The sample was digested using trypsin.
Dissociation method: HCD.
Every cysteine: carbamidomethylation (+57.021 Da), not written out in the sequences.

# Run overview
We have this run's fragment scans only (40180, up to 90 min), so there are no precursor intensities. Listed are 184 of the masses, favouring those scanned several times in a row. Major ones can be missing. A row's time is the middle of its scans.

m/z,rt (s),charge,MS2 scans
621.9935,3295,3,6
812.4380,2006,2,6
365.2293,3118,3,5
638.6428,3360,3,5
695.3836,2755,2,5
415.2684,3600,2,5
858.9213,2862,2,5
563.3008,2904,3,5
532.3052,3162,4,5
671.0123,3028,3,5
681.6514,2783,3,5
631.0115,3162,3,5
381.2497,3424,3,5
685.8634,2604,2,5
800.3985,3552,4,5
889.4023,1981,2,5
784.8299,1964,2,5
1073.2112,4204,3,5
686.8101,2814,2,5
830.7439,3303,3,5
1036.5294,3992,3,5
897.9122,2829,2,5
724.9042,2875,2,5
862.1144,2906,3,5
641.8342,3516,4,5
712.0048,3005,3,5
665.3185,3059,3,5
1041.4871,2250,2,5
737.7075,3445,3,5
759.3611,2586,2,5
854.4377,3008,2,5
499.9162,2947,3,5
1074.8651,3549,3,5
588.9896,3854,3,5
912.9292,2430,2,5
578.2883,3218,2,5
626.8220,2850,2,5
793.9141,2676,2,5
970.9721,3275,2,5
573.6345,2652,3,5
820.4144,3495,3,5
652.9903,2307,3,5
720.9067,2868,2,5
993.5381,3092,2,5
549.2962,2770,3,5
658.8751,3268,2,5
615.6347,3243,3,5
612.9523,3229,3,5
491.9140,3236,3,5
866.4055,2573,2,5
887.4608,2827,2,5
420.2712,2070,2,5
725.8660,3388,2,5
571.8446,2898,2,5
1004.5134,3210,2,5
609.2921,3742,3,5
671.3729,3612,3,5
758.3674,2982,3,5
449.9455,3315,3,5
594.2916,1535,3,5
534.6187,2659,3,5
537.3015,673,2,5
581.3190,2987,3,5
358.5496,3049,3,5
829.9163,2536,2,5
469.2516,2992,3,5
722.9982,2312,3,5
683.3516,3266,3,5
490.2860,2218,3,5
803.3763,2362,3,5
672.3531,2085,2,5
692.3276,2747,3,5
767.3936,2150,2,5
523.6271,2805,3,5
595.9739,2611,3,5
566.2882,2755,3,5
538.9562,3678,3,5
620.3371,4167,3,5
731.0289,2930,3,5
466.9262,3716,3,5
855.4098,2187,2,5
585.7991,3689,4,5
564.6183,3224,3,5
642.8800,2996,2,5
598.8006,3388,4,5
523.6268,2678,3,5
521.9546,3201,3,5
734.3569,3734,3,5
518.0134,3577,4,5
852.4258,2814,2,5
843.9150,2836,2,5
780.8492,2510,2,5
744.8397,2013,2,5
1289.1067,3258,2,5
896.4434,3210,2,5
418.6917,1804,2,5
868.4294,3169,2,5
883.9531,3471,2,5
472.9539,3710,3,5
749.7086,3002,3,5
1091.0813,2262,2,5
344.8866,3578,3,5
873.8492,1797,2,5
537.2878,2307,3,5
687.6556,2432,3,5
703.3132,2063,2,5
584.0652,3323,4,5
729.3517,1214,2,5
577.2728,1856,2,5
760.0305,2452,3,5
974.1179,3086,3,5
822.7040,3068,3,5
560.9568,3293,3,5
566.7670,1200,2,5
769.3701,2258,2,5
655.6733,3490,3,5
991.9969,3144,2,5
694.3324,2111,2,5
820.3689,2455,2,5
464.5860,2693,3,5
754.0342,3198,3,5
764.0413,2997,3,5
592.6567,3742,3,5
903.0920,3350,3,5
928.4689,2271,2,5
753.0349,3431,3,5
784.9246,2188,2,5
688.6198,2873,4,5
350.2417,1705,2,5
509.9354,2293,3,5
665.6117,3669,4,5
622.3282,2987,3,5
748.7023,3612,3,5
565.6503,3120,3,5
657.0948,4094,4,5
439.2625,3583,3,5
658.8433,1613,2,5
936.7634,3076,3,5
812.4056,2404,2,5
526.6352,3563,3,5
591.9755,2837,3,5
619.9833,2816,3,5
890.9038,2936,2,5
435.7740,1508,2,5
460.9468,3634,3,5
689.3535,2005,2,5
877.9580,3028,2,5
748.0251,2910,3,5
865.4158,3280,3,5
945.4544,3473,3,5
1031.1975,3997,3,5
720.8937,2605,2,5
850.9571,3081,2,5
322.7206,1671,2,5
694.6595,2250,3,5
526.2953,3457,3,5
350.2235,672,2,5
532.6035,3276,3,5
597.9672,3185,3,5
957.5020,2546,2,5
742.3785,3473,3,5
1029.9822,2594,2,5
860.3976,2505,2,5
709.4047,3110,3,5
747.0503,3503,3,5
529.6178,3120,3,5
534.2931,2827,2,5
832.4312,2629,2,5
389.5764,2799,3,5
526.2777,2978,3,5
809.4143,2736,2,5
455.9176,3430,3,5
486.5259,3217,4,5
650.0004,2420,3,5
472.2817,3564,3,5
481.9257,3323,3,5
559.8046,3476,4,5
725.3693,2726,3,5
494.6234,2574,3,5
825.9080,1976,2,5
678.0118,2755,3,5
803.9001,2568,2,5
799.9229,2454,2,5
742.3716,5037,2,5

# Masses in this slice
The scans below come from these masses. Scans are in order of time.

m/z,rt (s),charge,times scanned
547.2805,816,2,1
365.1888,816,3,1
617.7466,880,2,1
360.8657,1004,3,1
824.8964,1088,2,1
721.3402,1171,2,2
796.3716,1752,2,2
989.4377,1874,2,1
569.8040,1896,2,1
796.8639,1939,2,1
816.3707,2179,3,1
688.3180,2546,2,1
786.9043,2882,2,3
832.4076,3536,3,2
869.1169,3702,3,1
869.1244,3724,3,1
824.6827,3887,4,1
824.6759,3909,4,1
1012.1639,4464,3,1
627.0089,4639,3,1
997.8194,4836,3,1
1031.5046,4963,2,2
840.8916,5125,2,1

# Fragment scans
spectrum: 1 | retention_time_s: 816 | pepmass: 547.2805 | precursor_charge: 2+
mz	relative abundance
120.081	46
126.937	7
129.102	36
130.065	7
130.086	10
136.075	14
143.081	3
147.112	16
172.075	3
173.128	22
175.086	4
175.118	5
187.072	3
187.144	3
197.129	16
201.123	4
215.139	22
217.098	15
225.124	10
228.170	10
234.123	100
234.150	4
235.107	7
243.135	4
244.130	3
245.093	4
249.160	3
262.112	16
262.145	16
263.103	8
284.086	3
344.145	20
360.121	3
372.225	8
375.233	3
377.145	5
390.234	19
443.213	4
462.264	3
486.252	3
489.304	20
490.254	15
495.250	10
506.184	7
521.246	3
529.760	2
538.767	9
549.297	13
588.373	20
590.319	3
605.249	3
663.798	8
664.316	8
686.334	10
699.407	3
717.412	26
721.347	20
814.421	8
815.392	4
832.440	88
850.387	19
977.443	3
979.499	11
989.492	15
Proposed sequence: NFDEVVKDK (99%)
Marked peaks: y1 = 147.112 | y3 = 390.234 | y4 = 489.304 | y5 = 588.373 | y6 = 717.412 | y7 = 832.440 | y8 = 979.499 | y8++ = 490.254 | b3 = 377.145 | b4 = 506.184 | b5 = 605.249 | y1-H2O = 129.102 | y1-NH3 = 130.086 | y2-H2O = 244.130 | y3-H2O = 372.225 | y6-H2O = 699.407 | b2-NH3 = 245.093 | b3-NH3 = 360.121 | b7-H2O = 814.421 | b7-NH3 = 815.392 | a2 = 234.123 | prec-NH3++ = 538.767 | internal VK = 228.170 | internal FD-CO = 235.107 | internal FD = 263.103 | internal DEV = 344.145 | internal DEVV = 443.213 | imm(F) = 120.081

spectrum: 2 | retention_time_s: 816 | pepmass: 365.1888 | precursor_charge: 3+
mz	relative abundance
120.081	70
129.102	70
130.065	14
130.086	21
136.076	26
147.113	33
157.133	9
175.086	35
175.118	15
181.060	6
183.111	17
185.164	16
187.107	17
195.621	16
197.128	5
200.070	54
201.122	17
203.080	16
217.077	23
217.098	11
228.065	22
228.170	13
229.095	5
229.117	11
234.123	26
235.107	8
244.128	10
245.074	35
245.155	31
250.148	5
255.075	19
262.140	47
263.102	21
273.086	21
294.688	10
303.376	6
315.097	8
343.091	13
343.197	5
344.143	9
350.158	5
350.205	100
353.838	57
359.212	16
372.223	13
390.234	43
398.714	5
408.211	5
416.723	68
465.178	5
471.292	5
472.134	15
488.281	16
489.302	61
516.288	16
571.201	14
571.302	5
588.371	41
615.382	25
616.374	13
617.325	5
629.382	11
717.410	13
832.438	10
Same neutral mass as scan 1, in a different charge state and at about the same time. Recurring here: scan 1's y1, y3, y4, y5, y6 and y7.
Proposed sequence: NFDEVVKDK (99%)
Marked peaks: y1 = 147.113 | y2 = 262.140 | y3 = 390.234 | y3++ = 195.621 | y4 = 489.302 | y4++ = 245.155 | y5 = 588.371 | y5++ = 294.688 | y6 = 717.410 | y6++ = 359.212 | y7 = 832.438 | y7++ = 416.723 | y1-H2O = 129.102 | y1-NH3 = 130.086 | y2-H2O = 244.128 | y3-H2O = 372.223 | y3-NH3++ = 187.107 | y4-H2O = 471.292 | y6-H2O++ = 350.205 | y7-NH3++ = 408.211 | a2 = 234.123 | internal EV-CO = 201.122 | internal VK = 228.170 | internal EV = 229.117 | internal FD-CO = 235.107 | internal DE = 245.074 | internal FD = 263.102 | internal VKD = 343.197 | internal DEV = 344.143 | imm(F) = 120.081

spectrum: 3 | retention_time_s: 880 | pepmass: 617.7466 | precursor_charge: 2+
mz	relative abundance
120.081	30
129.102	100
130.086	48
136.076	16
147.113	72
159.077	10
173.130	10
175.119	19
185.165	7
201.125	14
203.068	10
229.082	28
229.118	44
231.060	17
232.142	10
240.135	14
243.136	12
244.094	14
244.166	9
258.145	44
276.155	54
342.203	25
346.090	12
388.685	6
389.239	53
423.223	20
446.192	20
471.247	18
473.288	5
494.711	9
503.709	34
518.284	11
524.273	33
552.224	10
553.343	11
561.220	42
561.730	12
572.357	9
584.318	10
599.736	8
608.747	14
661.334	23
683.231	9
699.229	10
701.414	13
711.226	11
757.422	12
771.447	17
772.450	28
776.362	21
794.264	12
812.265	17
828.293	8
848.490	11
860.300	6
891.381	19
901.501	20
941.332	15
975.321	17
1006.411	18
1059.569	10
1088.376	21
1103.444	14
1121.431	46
Proposed sequence: [Acetyl]-ADDDDHTFEK (99%)
Marked peaks: y1 = 147.113 | y2 = 276.155 | y3 = 423.223 | y4 = 524.273 | y5 = 661.334 | y6 = 776.362 | y6++ = 388.685 | y7 = 891.381 | y7++ = 446.192 | y8 = 1006.411 | y8++ = 503.709 | y9 = 1121.431 | y9++ = 561.220 | b2 = 229.082 | b6 = 711.226 | b7 = 812.265 | b9 = 1088.376 | y1-H2O = 129.102 | y1-NH3 = 130.086 | y2-H2O = 258.145 | y8-H2O++ = 494.711 | y9-H2O = 1103.444 | y9-H2O++ = 552.224 | b7-H2O = 794.264 | b8-H2O = 941.332 | a6 = 683.231 | prec-H2O++ = 608.747 | internal DD-CO = 203.068 | internal DD = 231.060 | internal DDD = 346.090 | imm(F) = 120.081

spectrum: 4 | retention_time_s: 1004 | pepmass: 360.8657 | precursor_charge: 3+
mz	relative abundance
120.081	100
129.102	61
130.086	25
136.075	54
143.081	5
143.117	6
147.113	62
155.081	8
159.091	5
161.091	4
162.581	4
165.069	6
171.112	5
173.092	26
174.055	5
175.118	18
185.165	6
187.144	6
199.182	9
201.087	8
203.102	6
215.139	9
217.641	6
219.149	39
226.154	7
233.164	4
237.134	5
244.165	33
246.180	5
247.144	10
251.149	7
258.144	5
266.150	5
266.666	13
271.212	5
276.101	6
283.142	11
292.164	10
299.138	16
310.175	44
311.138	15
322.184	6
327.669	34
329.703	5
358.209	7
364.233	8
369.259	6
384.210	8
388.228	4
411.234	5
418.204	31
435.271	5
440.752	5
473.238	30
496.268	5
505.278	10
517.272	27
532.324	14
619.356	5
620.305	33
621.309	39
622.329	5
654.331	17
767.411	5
Proposed sequence: YKGLNFNPK (80%)
Marked peaks: y1 = 147.113 | y2 = 244.165 | y3 = 358.209 | y4 = 505.278 | b2 = 292.164 | y1-H2O = 129.102 | y1-NH3 = 130.086 | y2-H2O = 226.154 | imm(F) = 120.081 | imm(Y) = 136.075

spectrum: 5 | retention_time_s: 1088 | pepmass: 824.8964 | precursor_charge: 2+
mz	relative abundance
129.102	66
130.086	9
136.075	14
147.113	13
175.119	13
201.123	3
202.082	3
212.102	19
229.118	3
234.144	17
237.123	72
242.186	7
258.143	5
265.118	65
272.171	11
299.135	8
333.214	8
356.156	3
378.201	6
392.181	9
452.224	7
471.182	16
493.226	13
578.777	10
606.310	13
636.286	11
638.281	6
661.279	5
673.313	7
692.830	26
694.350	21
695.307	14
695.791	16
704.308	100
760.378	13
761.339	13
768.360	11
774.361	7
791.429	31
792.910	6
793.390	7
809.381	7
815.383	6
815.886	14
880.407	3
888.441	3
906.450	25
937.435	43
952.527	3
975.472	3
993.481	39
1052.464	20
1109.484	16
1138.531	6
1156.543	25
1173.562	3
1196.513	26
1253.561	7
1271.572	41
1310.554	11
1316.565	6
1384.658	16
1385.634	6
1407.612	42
Proposed sequence: LKPNSGN[Deamidated]GADLENYR (99%)
Marked peaks: y1 = 175.119 | y3 = 452.224 | y5 = 694.350 | y6 = 809.381 | y7 = 880.407 | y8 = 937.435 | y9 = 1052.464 | y10 = 1109.484 | y11 = 1196.513 | y12 = 1310.554 | y13 = 1407.612 | y13++ = 704.308 | y14++ = 768.360 | b2 = 242.186 | y13-H2O++ = 695.307 | y13-NH3++ = 695.791 | prec-H2O++ = 815.886 | internal PNS = 299.135 | internal PNSG = 356.156 | internal PNSGN[Deamidated] = 471.182 | imm(Y) = 136.075

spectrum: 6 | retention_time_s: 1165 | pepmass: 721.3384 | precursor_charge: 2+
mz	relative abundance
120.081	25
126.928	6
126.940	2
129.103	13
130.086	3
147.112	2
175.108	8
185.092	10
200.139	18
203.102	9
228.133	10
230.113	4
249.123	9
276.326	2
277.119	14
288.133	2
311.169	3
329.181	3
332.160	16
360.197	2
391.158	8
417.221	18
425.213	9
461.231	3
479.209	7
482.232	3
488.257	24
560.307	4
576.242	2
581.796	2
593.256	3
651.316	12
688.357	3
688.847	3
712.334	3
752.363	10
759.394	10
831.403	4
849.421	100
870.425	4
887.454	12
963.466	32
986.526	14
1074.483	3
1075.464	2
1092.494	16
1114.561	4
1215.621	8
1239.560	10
Proposed sequence: TTFENPTYAGGRQ (99%)
Marked peaks: y3 = 360.197 | y4 = 417.221 | y5 = 488.257 | y6 = 651.316 | y7 = 752.363 | y8 = 849.421 | y8++ = 425.213 | y9 = 963.466 | y9++ = 482.232 | y10 = 1092.494 | y11 = 1239.560 | b2 = 203.102 | b4 = 479.209 | b5 = 593.256 | y8-H2O = 831.403 | y10-H2O = 1074.483 | y10-NH3 = 1075.464 | b2-H2O = 185.092 | b3-H2O = 332.160 | b5-NH3 = 576.242 | a2 = 175.108 | prec-H2O++ = 712.334 | internal TF = 249.123 | internal FE = 277.119 | internal FEN = 391.158 | imm(F) = 120.081

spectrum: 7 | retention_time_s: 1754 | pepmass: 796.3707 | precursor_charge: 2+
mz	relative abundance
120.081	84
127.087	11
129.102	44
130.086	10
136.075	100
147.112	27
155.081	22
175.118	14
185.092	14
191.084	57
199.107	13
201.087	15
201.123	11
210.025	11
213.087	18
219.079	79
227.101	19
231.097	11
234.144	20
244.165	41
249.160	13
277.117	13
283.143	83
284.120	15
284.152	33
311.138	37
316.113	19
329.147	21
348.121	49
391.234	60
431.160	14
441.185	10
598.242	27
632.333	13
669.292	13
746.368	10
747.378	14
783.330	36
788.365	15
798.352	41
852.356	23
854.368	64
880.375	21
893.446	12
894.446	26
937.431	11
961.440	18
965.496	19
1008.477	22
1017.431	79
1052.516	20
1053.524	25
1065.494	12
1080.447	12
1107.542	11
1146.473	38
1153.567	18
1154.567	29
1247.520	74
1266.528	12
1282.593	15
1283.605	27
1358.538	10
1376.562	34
Proposed sequence: YFETSAFNGQNVSK (99%)
Marked peaks: y1 = 147.112 | y2 = 234.144 | y6 = 632.333 | y8 = 893.446 | b2 = 311.138 | b9 = 1017.431 | y1-H2O = 129.102 | y1-NH3 = 130.086 | a2 = 283.143 | imm(F) = 120.081 | imm(Y) = 136.075

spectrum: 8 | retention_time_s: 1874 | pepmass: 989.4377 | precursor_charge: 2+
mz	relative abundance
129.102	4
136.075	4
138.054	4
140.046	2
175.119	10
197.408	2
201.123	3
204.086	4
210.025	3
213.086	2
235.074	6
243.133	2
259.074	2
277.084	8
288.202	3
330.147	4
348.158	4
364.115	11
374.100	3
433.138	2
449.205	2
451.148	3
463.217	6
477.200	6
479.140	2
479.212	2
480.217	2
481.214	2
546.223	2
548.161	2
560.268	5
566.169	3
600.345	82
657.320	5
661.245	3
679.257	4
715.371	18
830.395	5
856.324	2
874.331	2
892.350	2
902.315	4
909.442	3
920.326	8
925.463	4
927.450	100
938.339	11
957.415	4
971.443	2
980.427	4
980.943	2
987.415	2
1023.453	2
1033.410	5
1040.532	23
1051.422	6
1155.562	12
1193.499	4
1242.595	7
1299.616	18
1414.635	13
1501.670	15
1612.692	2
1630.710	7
Proposed sequence: ISM[Oxidation]ESDGSDLPDDPNTLR (99%)
Marked peaks: y1 = 175.119 | y2 = 288.202 | y5 = 600.345 | y6 = 715.371 | y7 = 830.395 | y8 = 927.450 | y9 = 1040.532 | y10 = 1155.562 | y11 = 1242.595 | y12 = 1299.616 | y13 = 1414.635 | y14 = 1501.670 | y15 = 1630.710 | b2 = 201.123 | b3 = 348.158 | b4 = 477.200 | b6 = 679.257 | b9 = 938.339 | b10 = 1051.422 | y8-H2O = 909.442 | y15-H2O = 1612.692 | b3-H2O = 330.147 | b5-H2O = 546.223 | b6-H2O = 661.245 | b9-H2O = 920.326 | b10-H2O = 1033.410 | a4 = 449.205 | prec-H2O++ = 980.427 | internal PD = 213.086 | internal SM[Oxidation] = 235.074 | internal M[Oxidation]E-H2O = 259.074 | internal M[Oxidation]E = 277.084 | internal SM[Oxidation]E = 364.115 | internal SM[Oxidation]ES = 451.148 | internal M[Oxidation]ESD = 479.140

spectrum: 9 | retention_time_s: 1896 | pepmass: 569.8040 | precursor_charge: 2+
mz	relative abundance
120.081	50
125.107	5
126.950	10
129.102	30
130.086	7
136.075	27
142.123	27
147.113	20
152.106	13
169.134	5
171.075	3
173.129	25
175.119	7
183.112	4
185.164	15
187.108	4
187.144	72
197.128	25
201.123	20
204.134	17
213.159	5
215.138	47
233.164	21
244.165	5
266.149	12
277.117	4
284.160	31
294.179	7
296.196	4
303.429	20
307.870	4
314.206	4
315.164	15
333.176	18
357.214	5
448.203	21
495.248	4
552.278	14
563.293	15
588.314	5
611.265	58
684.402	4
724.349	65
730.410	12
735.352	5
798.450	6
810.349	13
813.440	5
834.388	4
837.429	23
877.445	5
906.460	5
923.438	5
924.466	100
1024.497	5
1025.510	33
Proposed sequence: LTSLLYDEGK (99%)
Marked peaks: y1 = 147.113 | y2 = 204.134 | y3 = 333.176 | y4 = 448.203 | y5 = 611.265 | y6 = 724.349 | y7 = 837.429 | y8 = 924.466 | y9 = 1025.510 | b2 = 215.138 | y1-H2O = 129.102 | y1-NH3 = 130.086 | y2-NH3 = 187.108 | y3-H2O = 315.164 | y8-H2O = 906.460 | b2-H2O = 197.128 | b3-H2O = 284.160 | a2 = 187.144 | internal SL-CO = 173.129 | internal SL-H2O = 183.112 | internal SL = 201.123 | internal SLL-H2O = 296.196 | internal SLL = 314.206 | imm(Y) = 136.075

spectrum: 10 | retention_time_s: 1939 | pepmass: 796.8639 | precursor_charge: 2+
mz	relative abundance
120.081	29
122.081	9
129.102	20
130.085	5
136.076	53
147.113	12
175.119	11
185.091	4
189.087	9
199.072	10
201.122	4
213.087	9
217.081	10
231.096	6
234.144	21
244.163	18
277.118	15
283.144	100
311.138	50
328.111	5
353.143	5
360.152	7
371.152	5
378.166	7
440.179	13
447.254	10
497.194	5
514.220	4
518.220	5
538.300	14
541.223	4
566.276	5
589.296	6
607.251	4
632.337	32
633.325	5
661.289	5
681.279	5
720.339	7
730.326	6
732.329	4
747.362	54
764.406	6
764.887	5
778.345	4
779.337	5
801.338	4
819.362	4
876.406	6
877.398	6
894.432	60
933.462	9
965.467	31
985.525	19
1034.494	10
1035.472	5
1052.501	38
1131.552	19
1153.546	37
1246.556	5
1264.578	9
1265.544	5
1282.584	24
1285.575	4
Relative to scan 7, the neutral mass is about 0.99 Da heavier. The peaks in common include that scan's b2, y1, y2 and y6. Moved by the same mass: that scan's y8 to 894.432.
Proposed sequence: YFETSAFN[Deamidated]GQNVSK (95%)
Marked peaks: y1 = 147.113 | y2 = 234.144 | y4 = 447.254 | y6 = 632.337 | y7 = 747.362 | y8 = 894.432 | y9 = 965.467 | y10 = 1052.501 | y11 = 1153.546 | y12 = 1282.584 | b2 = 311.138 | b3 = 440.179 | b4 = 541.223 | y1-H2O = 129.102 | y1-NH3 = 130.085 | y7-NH3 = 730.326 | y8-NH3 = 877.398 | y10-H2O = 1034.494 | y10-NH3 = 1035.472 | y12-H2O = 1264.578 | b6-H2O = 681.279 | a2 = 283.144 | internal TS = 189.087 | internal ET-H2O = 213.087 | internal ET = 231.096 | internal FE = 277.118 | internal FET-H2O = 360.152 | internal FET = 378.166 | imm(F) = 120.081 | imm(Y) = 136.076

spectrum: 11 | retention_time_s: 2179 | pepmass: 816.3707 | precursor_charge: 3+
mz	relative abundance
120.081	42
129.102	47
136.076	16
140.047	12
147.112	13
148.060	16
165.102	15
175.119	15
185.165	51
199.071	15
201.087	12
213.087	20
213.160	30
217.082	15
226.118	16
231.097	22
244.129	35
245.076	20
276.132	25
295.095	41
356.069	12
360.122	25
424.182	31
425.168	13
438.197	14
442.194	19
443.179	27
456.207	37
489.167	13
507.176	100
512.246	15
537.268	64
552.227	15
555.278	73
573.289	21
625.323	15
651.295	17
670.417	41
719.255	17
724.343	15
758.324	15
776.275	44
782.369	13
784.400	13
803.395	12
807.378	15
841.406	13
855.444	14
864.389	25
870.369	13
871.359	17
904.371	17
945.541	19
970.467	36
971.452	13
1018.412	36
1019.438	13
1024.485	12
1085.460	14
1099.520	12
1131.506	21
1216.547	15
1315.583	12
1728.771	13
Proposed sequence: IVGPSSNSLDESELNKGPDPDM[Oxidation]E via the M+1 peak (99%)
Marked peaks: y1 = 148.060 | y2 = 295.095 | y4 = 507.176 | y6 = 719.255 | y7 = 776.275 | y8 = 904.371 | y9 = 1018.412 | y10 = 1131.506 | b2 = 213.160 | b11 = 1099.520 | y2-CH4SO = 231.097 | y4-CH4SO = 443.179 | y4-H2O = 489.167 | a2 = 185.165 | internal PDM[Oxidation] = 360.122 | internal PDPD = 425.168

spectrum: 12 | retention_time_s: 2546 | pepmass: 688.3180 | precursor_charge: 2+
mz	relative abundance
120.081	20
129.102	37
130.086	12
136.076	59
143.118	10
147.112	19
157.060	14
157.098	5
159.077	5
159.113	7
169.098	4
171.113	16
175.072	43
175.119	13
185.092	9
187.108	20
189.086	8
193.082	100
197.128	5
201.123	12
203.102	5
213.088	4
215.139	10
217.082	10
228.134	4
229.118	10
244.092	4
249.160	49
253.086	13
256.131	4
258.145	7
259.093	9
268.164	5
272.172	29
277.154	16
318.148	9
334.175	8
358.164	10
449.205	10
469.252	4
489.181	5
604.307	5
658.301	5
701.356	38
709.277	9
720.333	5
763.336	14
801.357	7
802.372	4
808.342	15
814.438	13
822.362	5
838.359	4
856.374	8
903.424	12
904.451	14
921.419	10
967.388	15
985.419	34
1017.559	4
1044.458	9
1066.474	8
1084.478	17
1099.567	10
Proposed sequence: YLGYTEEEVVSS (99%)
Marked peaks: y2 = 193.082 | b2 = 277.154 | b3 = 334.175 | b7 = 856.374 | b8 = 985.419 | b9 = 1084.478 | y2-H2O = 175.072 | b7-H2O = 838.359 | b8-H2O = 967.388 | b9-H2O = 1066.474 | a2 = 249.160 | internal TEEE = 489.181 | imm(Y) = 136.076

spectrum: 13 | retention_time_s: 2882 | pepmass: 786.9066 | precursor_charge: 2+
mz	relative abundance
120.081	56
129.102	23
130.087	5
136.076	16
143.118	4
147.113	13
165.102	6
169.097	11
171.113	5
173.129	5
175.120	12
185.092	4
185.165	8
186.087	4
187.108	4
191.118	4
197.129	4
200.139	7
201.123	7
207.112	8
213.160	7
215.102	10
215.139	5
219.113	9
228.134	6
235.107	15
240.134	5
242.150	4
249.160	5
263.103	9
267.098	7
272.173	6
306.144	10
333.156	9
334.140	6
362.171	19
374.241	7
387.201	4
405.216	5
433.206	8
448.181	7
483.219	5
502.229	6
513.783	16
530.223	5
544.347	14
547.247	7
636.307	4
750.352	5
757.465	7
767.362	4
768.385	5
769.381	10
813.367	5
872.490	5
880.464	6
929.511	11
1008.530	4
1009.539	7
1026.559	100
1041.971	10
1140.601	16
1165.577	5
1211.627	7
Proposed sequence: VDFANPGDNVGLNIK (99%)
Marked peaks: y1 = 147.113 | y3 = 374.241 | y5 = 544.347 | y7 = 757.465 | y8 = 872.490 | y9 = 929.511 | y10 = 1026.559 | y10++ = 513.783 | y11 = 1140.601 | y12 = 1211.627 | b2 = 215.102 | b3 = 362.171 | b4 = 433.206 | b5 = 547.247 | y1-H2O = 129.102 | y1-NH3 = 130.087 | y10-NH3 = 1009.539 | b5-NH3 = 530.223 | a2 = 187.108 | a4 = 405.216 | internal GL-CO = 143.118 | internal GL = 171.113 | internal AN = 186.087 | internal FA-CO = 191.118 | internal LN-CO = 200.139 | internal FA = 219.113 | internal LN = 228.134 | internal DF-CO = 235.107 | internal DF = 263.103 | internal FAN = 333.156 | internal DFA = 334.140 | internal DFAN = 448.181 | internal PGDNV = 483.219 | imm(F) = 120.081

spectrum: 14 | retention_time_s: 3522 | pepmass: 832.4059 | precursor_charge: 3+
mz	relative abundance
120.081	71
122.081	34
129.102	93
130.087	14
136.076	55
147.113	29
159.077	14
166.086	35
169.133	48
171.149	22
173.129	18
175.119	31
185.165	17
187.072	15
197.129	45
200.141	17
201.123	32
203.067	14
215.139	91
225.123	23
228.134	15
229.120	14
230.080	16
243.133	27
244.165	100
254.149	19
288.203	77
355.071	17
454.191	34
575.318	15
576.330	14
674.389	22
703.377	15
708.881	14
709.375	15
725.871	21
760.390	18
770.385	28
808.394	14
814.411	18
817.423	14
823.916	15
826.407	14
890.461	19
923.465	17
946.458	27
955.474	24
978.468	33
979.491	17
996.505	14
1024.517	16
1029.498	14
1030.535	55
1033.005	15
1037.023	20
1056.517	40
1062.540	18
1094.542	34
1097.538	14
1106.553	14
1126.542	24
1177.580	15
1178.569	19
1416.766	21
Proposed sequence: GEPVGVGSVAGGGRYDNLVGM[Oxidation]FDPK via the M+1 peak (75%)
Marked peaks: y1 = 147.113 | y2 = 244.165 | y19++ = 978.468 | y21++ = 1056.517 | b2 = 187.072 | b13 = 1024.517 | y1-H2O = 129.102 | y1-NH3 = 130.087 | y22-NH3++ = 1097.538 | a2 = 159.077 | prec-NH3+++ = 826.407 | internal VAG = 228.134 | internal PVG = 254.149 | imm(F) = 120.081 | imm(Y) = 136.076

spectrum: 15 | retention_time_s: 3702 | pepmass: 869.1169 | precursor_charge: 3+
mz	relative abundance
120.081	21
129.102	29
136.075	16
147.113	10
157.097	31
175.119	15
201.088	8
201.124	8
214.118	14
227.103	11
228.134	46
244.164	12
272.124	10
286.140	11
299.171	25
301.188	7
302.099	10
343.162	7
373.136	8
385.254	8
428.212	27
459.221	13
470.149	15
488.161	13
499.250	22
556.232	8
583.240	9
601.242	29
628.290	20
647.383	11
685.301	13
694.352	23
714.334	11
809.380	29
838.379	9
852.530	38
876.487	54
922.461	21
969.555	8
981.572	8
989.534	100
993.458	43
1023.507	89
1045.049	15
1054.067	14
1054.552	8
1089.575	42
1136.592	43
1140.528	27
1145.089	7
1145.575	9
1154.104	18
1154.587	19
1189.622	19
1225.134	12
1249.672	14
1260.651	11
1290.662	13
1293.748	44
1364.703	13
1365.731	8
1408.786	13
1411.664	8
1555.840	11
Proposed sequence: not identified

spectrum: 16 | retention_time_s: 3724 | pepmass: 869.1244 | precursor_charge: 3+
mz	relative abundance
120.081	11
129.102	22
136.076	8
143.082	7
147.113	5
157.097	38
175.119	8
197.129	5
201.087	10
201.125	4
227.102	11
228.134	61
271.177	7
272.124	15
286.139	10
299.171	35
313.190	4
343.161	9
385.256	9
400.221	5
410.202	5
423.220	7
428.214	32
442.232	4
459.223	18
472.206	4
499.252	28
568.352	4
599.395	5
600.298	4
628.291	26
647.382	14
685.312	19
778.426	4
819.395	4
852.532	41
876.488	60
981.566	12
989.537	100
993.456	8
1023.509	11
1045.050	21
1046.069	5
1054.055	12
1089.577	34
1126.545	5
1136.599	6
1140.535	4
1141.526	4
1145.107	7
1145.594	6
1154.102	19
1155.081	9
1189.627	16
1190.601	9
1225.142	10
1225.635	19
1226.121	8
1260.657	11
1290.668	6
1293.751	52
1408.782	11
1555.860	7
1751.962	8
Proposed sequence: not identified

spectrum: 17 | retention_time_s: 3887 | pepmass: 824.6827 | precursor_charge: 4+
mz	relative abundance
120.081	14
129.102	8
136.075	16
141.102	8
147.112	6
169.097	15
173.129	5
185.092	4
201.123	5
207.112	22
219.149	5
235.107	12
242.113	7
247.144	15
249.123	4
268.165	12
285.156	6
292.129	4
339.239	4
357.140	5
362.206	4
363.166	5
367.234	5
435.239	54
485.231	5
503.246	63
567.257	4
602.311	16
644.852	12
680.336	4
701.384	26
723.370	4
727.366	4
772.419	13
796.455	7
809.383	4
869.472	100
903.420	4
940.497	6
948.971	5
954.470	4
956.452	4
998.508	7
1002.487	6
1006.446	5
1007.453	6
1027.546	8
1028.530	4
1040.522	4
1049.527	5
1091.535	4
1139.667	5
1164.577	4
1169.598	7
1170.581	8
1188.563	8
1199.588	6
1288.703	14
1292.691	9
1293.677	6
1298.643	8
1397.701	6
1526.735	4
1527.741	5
Proposed sequence: AYQGFLEFKDVVEKNQVTTASAPAVVPSGDK (90%)
Marked peaks: y1 = 147.112 | y5 = 503.246 | y6 = 602.311 | y7 = 701.384 | y8 = 772.419 | y9 = 869.472 | y9++ = 435.239 | y10 = 940.497 | y11 = 1027.546 | b2 = 235.107 | b3 = 363.166 | b5 = 567.257 | b6 = 680.336 | b7 = 809.383 | b8 = 956.452 | b10 = 1199.588 | b11 = 1298.643 | b12 = 1397.701 | b13 = 1526.735 | b16++ = 948.971 | b17++ = 998.508 | y1-H2O = 129.102 | y5-H2O = 485.231 | b18-NH3++ = 1040.522 | b21-H2O++ = 1169.598 | a2 = 207.112 | internal AP-CO = 141.102 | internal AP = 169.097 | internal VT-CO = 173.129 | internal PS = 185.092 | internal VT = 201.123 | internal PSG = 242.113 | internal PAV = 268.165 | internal YQ = 292.129 | internal PSGD = 357.140 | internal PAVV = 367.234 | imm(F) = 120.081 | imm(Y) = 136.075 | b13 M+1 = 1527.741

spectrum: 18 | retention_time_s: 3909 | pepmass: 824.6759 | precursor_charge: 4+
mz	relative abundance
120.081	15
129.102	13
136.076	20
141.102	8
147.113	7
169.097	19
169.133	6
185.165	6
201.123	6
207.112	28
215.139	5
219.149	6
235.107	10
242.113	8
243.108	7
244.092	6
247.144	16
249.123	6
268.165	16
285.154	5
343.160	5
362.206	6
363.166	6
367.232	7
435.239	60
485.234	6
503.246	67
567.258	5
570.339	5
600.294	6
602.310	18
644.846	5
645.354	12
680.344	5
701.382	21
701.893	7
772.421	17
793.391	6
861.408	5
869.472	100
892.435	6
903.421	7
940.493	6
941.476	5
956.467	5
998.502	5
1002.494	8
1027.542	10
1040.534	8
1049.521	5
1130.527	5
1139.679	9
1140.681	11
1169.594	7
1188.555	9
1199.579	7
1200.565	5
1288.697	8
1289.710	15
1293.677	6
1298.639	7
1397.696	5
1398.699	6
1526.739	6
The same precursor as scan 17 and at about the same time. Recurring here: that scan's y5, y6, y7, y8, y9, y9++, y10 and y11.
Proposed sequence: AYQGFLEFKDVVEKNQVTTASAPAVVPSGDK (99%)
Marked peaks: y1 = 147.113 | y5 = 503.246 | y6 = 602.310 | y7 = 701.382 | y8 = 772.421 | y9 = 869.472 | y9++ = 435.239 | y10 = 940.493 | y11 = 1027.542 | b2 = 235.107 | b3 = 363.166 | b5 = 567.258 | b6 = 680.344 | b8 = 956.467 | b10 = 1199.579 | b10++ = 600.294 | b11 = 1298.639 | b12 = 1397.696 | b13 = 1526.739 | b17++ = 998.502 | y1-H2O = 129.102 | y5-H2O = 485.234 | y19-NH3++ = 941.476 | b18-NH3++ = 1040.534 | b21-H2O++ = 1169.594 | a2 = 207.112 | internal AP-CO = 141.102 | internal AP = 169.097 | internal VT = 201.123 | internal PSG = 242.113 | internal NQ = 243.108 | internal PAV = 268.165 | internal PAVV = 367.232 | imm(F) = 120.081 | imm(Y) = 136.076 | b12 M+1 = 1398.699

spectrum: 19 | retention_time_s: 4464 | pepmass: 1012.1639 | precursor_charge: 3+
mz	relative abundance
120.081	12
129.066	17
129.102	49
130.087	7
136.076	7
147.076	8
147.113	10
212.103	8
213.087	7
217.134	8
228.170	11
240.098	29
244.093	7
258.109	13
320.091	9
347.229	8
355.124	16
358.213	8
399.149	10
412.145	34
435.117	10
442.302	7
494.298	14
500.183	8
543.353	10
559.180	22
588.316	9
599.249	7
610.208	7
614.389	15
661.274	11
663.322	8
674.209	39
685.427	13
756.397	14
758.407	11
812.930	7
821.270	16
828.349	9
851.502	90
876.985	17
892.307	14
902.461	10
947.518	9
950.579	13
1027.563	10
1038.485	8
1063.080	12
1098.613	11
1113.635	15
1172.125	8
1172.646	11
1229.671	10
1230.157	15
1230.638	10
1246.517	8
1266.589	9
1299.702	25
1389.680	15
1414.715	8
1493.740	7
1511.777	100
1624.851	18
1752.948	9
Proposed sequence: EQDGM[Oxidation]DFAATTVKLPDGEYVPFLFTVK (99%)
Marked peaks: y1 = 147.113 | y3 = 347.229 | y4 = 494.298 | y7 = 851.502 | y8 = 950.579 | y9 = 1113.635 | y11 = 1299.702 | y12 = 1414.715 | y13 = 1511.777 | y13++ = 756.397 | y14 = 1624.851 | y14++ = 812.930 | y15 = 1752.948 | y15++ = 876.985 | y18++ = 1027.563 | y19++ = 1063.080 | y20++ = 1098.613 | y21++ = 1172.125 | y22++ = 1229.671 | b2 = 258.109 | y1-H2O = 129.102 | y1-NH3 = 130.087 | y2-H2O = 228.170 | b2-H2O = 240.098 | b3-H2O = 355.124 | b4-H2O = 412.145 | b5-H2O = 559.180 | b6-H2O = 674.209 | b7-H2O = 821.270 | b8-H2O = 892.307 | internal PD = 213.087 | internal QD = 244.093 | internal DGM[Oxidation] = 320.091 | internal PFL = 358.213 | internal PDGE = 399.149 | internal DGM[Oxidation]D = 435.117 | internal TVKL = 442.302 | imm(F) = 120.081 | imm(Y) = 136.076

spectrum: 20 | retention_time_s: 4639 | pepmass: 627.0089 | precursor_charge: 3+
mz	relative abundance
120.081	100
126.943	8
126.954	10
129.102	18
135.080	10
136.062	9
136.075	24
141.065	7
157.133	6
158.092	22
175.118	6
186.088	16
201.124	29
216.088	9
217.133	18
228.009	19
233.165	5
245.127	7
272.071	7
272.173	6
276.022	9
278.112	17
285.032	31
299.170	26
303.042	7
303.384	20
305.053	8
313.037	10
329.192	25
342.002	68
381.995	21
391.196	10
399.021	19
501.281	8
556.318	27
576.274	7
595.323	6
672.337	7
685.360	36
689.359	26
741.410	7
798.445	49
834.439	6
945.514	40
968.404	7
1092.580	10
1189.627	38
Proposed sequence: NAIYNIPFFLENLGPR via the M+1 peak (90%)
Marked peaks: y1 = 175.118 | y2 = 272.173 | y3 = 329.192 | y5 = 556.318 | y6 = 685.360 | y7 = 798.445 | y8 = 945.514 | y9 = 1092.580 | y10 = 1189.627 | y10++ = 595.323 | b2 = 186.088 | b3 = 299.170 | b5 = 576.274 | b6 = 689.359 | b6-NH3 = 672.337 | a2 = 158.092 | internal PF-CO = 217.133 | internal PF = 245.127 | internal YN = 278.112 | internal IYN = 391.196 | imm(F) = 120.081 | imm(Y) = 136.075

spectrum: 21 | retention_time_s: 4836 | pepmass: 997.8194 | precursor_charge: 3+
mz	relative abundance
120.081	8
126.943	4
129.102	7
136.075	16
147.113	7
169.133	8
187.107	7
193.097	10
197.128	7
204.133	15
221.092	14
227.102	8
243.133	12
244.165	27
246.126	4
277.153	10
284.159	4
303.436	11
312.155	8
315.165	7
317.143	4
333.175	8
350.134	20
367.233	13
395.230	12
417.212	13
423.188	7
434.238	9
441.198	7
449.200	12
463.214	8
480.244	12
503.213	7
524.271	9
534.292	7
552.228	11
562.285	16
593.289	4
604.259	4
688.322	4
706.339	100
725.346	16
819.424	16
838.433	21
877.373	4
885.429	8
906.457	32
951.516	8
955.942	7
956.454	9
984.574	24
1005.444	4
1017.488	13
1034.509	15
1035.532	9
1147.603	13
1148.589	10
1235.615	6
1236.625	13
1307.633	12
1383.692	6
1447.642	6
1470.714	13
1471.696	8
Proposed sequence: GYEVLYLIEPVDEYCIQSLPEFEGK via the M+1 peak (99%)
Marked peaks: y1 = 147.113 | y2 = 204.133 | y3 = 333.175 | y4 = 480.244 | y6 = 706.339 | y7 = 819.424 | y8 = 906.457 | y9 = 1034.509 | y10 = 1147.603 | y11 = 1307.633 | y16++ = 955.942 | b2 = 221.092 | b3 = 350.134 | b4 = 449.200 | b5 = 562.285 | b6 = 725.346 | b7 = 838.433 | b8 = 951.516 | y1-H2O = 129.102 | y2-NH3 = 187.107 | y3-H2O = 315.165 | y4-NH3 = 463.214 | y6-H2O = 688.322 | y9-NH3 = 1017.488 | a2 = 193.097 | a5 = 534.292 | internal PV-CO = 169.133 | internal PV = 197.128 | internal EP = 227.102 | internal IE = 243.133 | internal LY = 277.153 | internal PVD = 312.155 | internal EPVD = 441.198 | internal PEFE = 503.213 | internal PVDEY = 604.259 | imm(F) = 120.081 | imm(Y) = 136.075

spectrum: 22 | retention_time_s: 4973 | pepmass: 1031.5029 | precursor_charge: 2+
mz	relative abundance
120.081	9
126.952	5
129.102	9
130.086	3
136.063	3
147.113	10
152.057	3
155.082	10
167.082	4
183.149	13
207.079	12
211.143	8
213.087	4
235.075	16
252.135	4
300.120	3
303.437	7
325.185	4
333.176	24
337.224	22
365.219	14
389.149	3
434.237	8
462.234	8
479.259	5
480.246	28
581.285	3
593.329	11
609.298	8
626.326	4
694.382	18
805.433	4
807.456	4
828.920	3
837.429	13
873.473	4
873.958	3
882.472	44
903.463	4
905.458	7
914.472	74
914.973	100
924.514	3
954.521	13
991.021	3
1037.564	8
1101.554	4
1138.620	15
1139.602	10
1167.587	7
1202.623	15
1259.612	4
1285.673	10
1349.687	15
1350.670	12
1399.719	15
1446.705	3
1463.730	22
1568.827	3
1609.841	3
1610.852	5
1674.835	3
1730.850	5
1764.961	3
Proposed sequence: M[Oxidation]SPGPINFTM[Oxidation]FLTLFGEK (99%)
Marked peaks: y1 = 147.113 | y3 = 333.176 | y4 = 480.246 | y5 = 593.329 | y6 = 694.382 | y7 = 807.456 | y8 = 954.521 | y9 = 1101.554 | y10 = 1202.623 | y11 = 1349.687 | y12 = 1463.730 | y14++ = 837.429 | y15 = 1730.850 | y16++ = 914.472 | b2 = 235.075 | b4 = 389.149 | y1-H2O = 129.102 | y1-NH3 = 130.086 | y4-H2O = 462.234 | y9-CH4SO = 1037.564 | y10-CH4SO = 1138.620 | y11-CH4SO = 1285.673 | y12-CH4SO = 1399.719 | y12-NH3 = 1446.705 | y14-CH4SO++ = 805.433 | y14-NH3++ = 828.920 | y16-CH4SO++ = 882.472 | y16-H2O++ = 905.458 | b6-H2O = 581.285 | a2 = 207.079 | internal PG = 155.082 | internal PI-CO = 183.149 | internal PI = 211.143 | internal PGP = 252.135 | internal PIN = 325.185 | internal PGPI = 365.219 | internal PGPIN = 479.259 | internal PGPINF = 626.326 | imm(F) = 120.081 | y16++ M+1 = 914.973

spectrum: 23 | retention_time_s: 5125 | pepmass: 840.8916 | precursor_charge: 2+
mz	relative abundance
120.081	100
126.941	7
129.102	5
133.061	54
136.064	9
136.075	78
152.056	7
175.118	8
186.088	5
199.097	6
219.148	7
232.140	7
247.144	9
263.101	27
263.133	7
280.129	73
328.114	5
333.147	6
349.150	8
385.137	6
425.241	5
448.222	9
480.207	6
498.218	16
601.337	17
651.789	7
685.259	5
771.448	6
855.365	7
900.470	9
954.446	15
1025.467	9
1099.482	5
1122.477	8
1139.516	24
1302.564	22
Proposed sequence: LGPDDIEDVANYVFN (99%)
Marked peaks: y1 = 133.061 | y2 = 280.129 | b5 = 498.218 | b8 = 855.365 | b9 = 954.446 | b10 = 1025.467 | b11 = 1139.516 | b12 = 1302.564 | y2-NH3 = 263.101 | b5-H2O = 480.207 | b11-NH3 = 1122.477 | internal AN = 186.088 | internal VF-CO = 219.148 | internal VF = 247.144 | internal PDD = 328.114 | internal ANY = 349.150 | internal GPDD = 385.137 | imm(F) = 120.081 | imm(Y) = 136.075

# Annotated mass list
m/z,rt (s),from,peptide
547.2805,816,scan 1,NFDEVVKDK
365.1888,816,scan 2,NFDEVVKDK
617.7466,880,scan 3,[Acetyl]-ADDDDHTFEK
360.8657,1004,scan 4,YKGLNFNPK (uncertain)
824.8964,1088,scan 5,LKPNSGN[Deamidated]GADLENYR
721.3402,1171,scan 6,TTFENPTYAGGRQ
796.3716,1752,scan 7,YFETSAFNGQNVSK
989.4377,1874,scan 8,ISM[Oxidation]ESDGSDLPDDPNTLR
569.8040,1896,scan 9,LTSLLYDEGK
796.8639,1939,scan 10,YFETSAFN[Deamidated]GQNVSK
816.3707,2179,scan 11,IVGPSSNSLDESELNKGPDPDM[Oxidation]E via the M+1 peak
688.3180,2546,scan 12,YLGYTEEEVVSS
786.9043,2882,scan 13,VDFANPGDNVGLNIK
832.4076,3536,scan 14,GEPVGVGSVAGGGRYDNLVGM[Oxidation]FDPK via the M+1 peak (uncertain)
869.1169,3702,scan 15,unknown
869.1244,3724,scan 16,unknown
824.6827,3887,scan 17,AYQGFLEFKDVVEKNQVTTASAPAVVPSGDK
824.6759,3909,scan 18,AYQGFLEFKDVVEKNQVTTASAPAVVPSGDK
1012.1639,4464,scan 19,EQDGM[Oxidation]DFAATTVKLPDGEYVPFLFTVK
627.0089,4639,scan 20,NAIYNIPFFLENLGPR via the M+1 peak
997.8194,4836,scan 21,GYEVLYLIEPVDEYCIQSLPEFEGK via the M+1 peak
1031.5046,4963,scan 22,M[Oxidation]SPGPINFTM[Oxidation]FLTLFGEK
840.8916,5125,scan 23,LGPDDIEDVANYVFN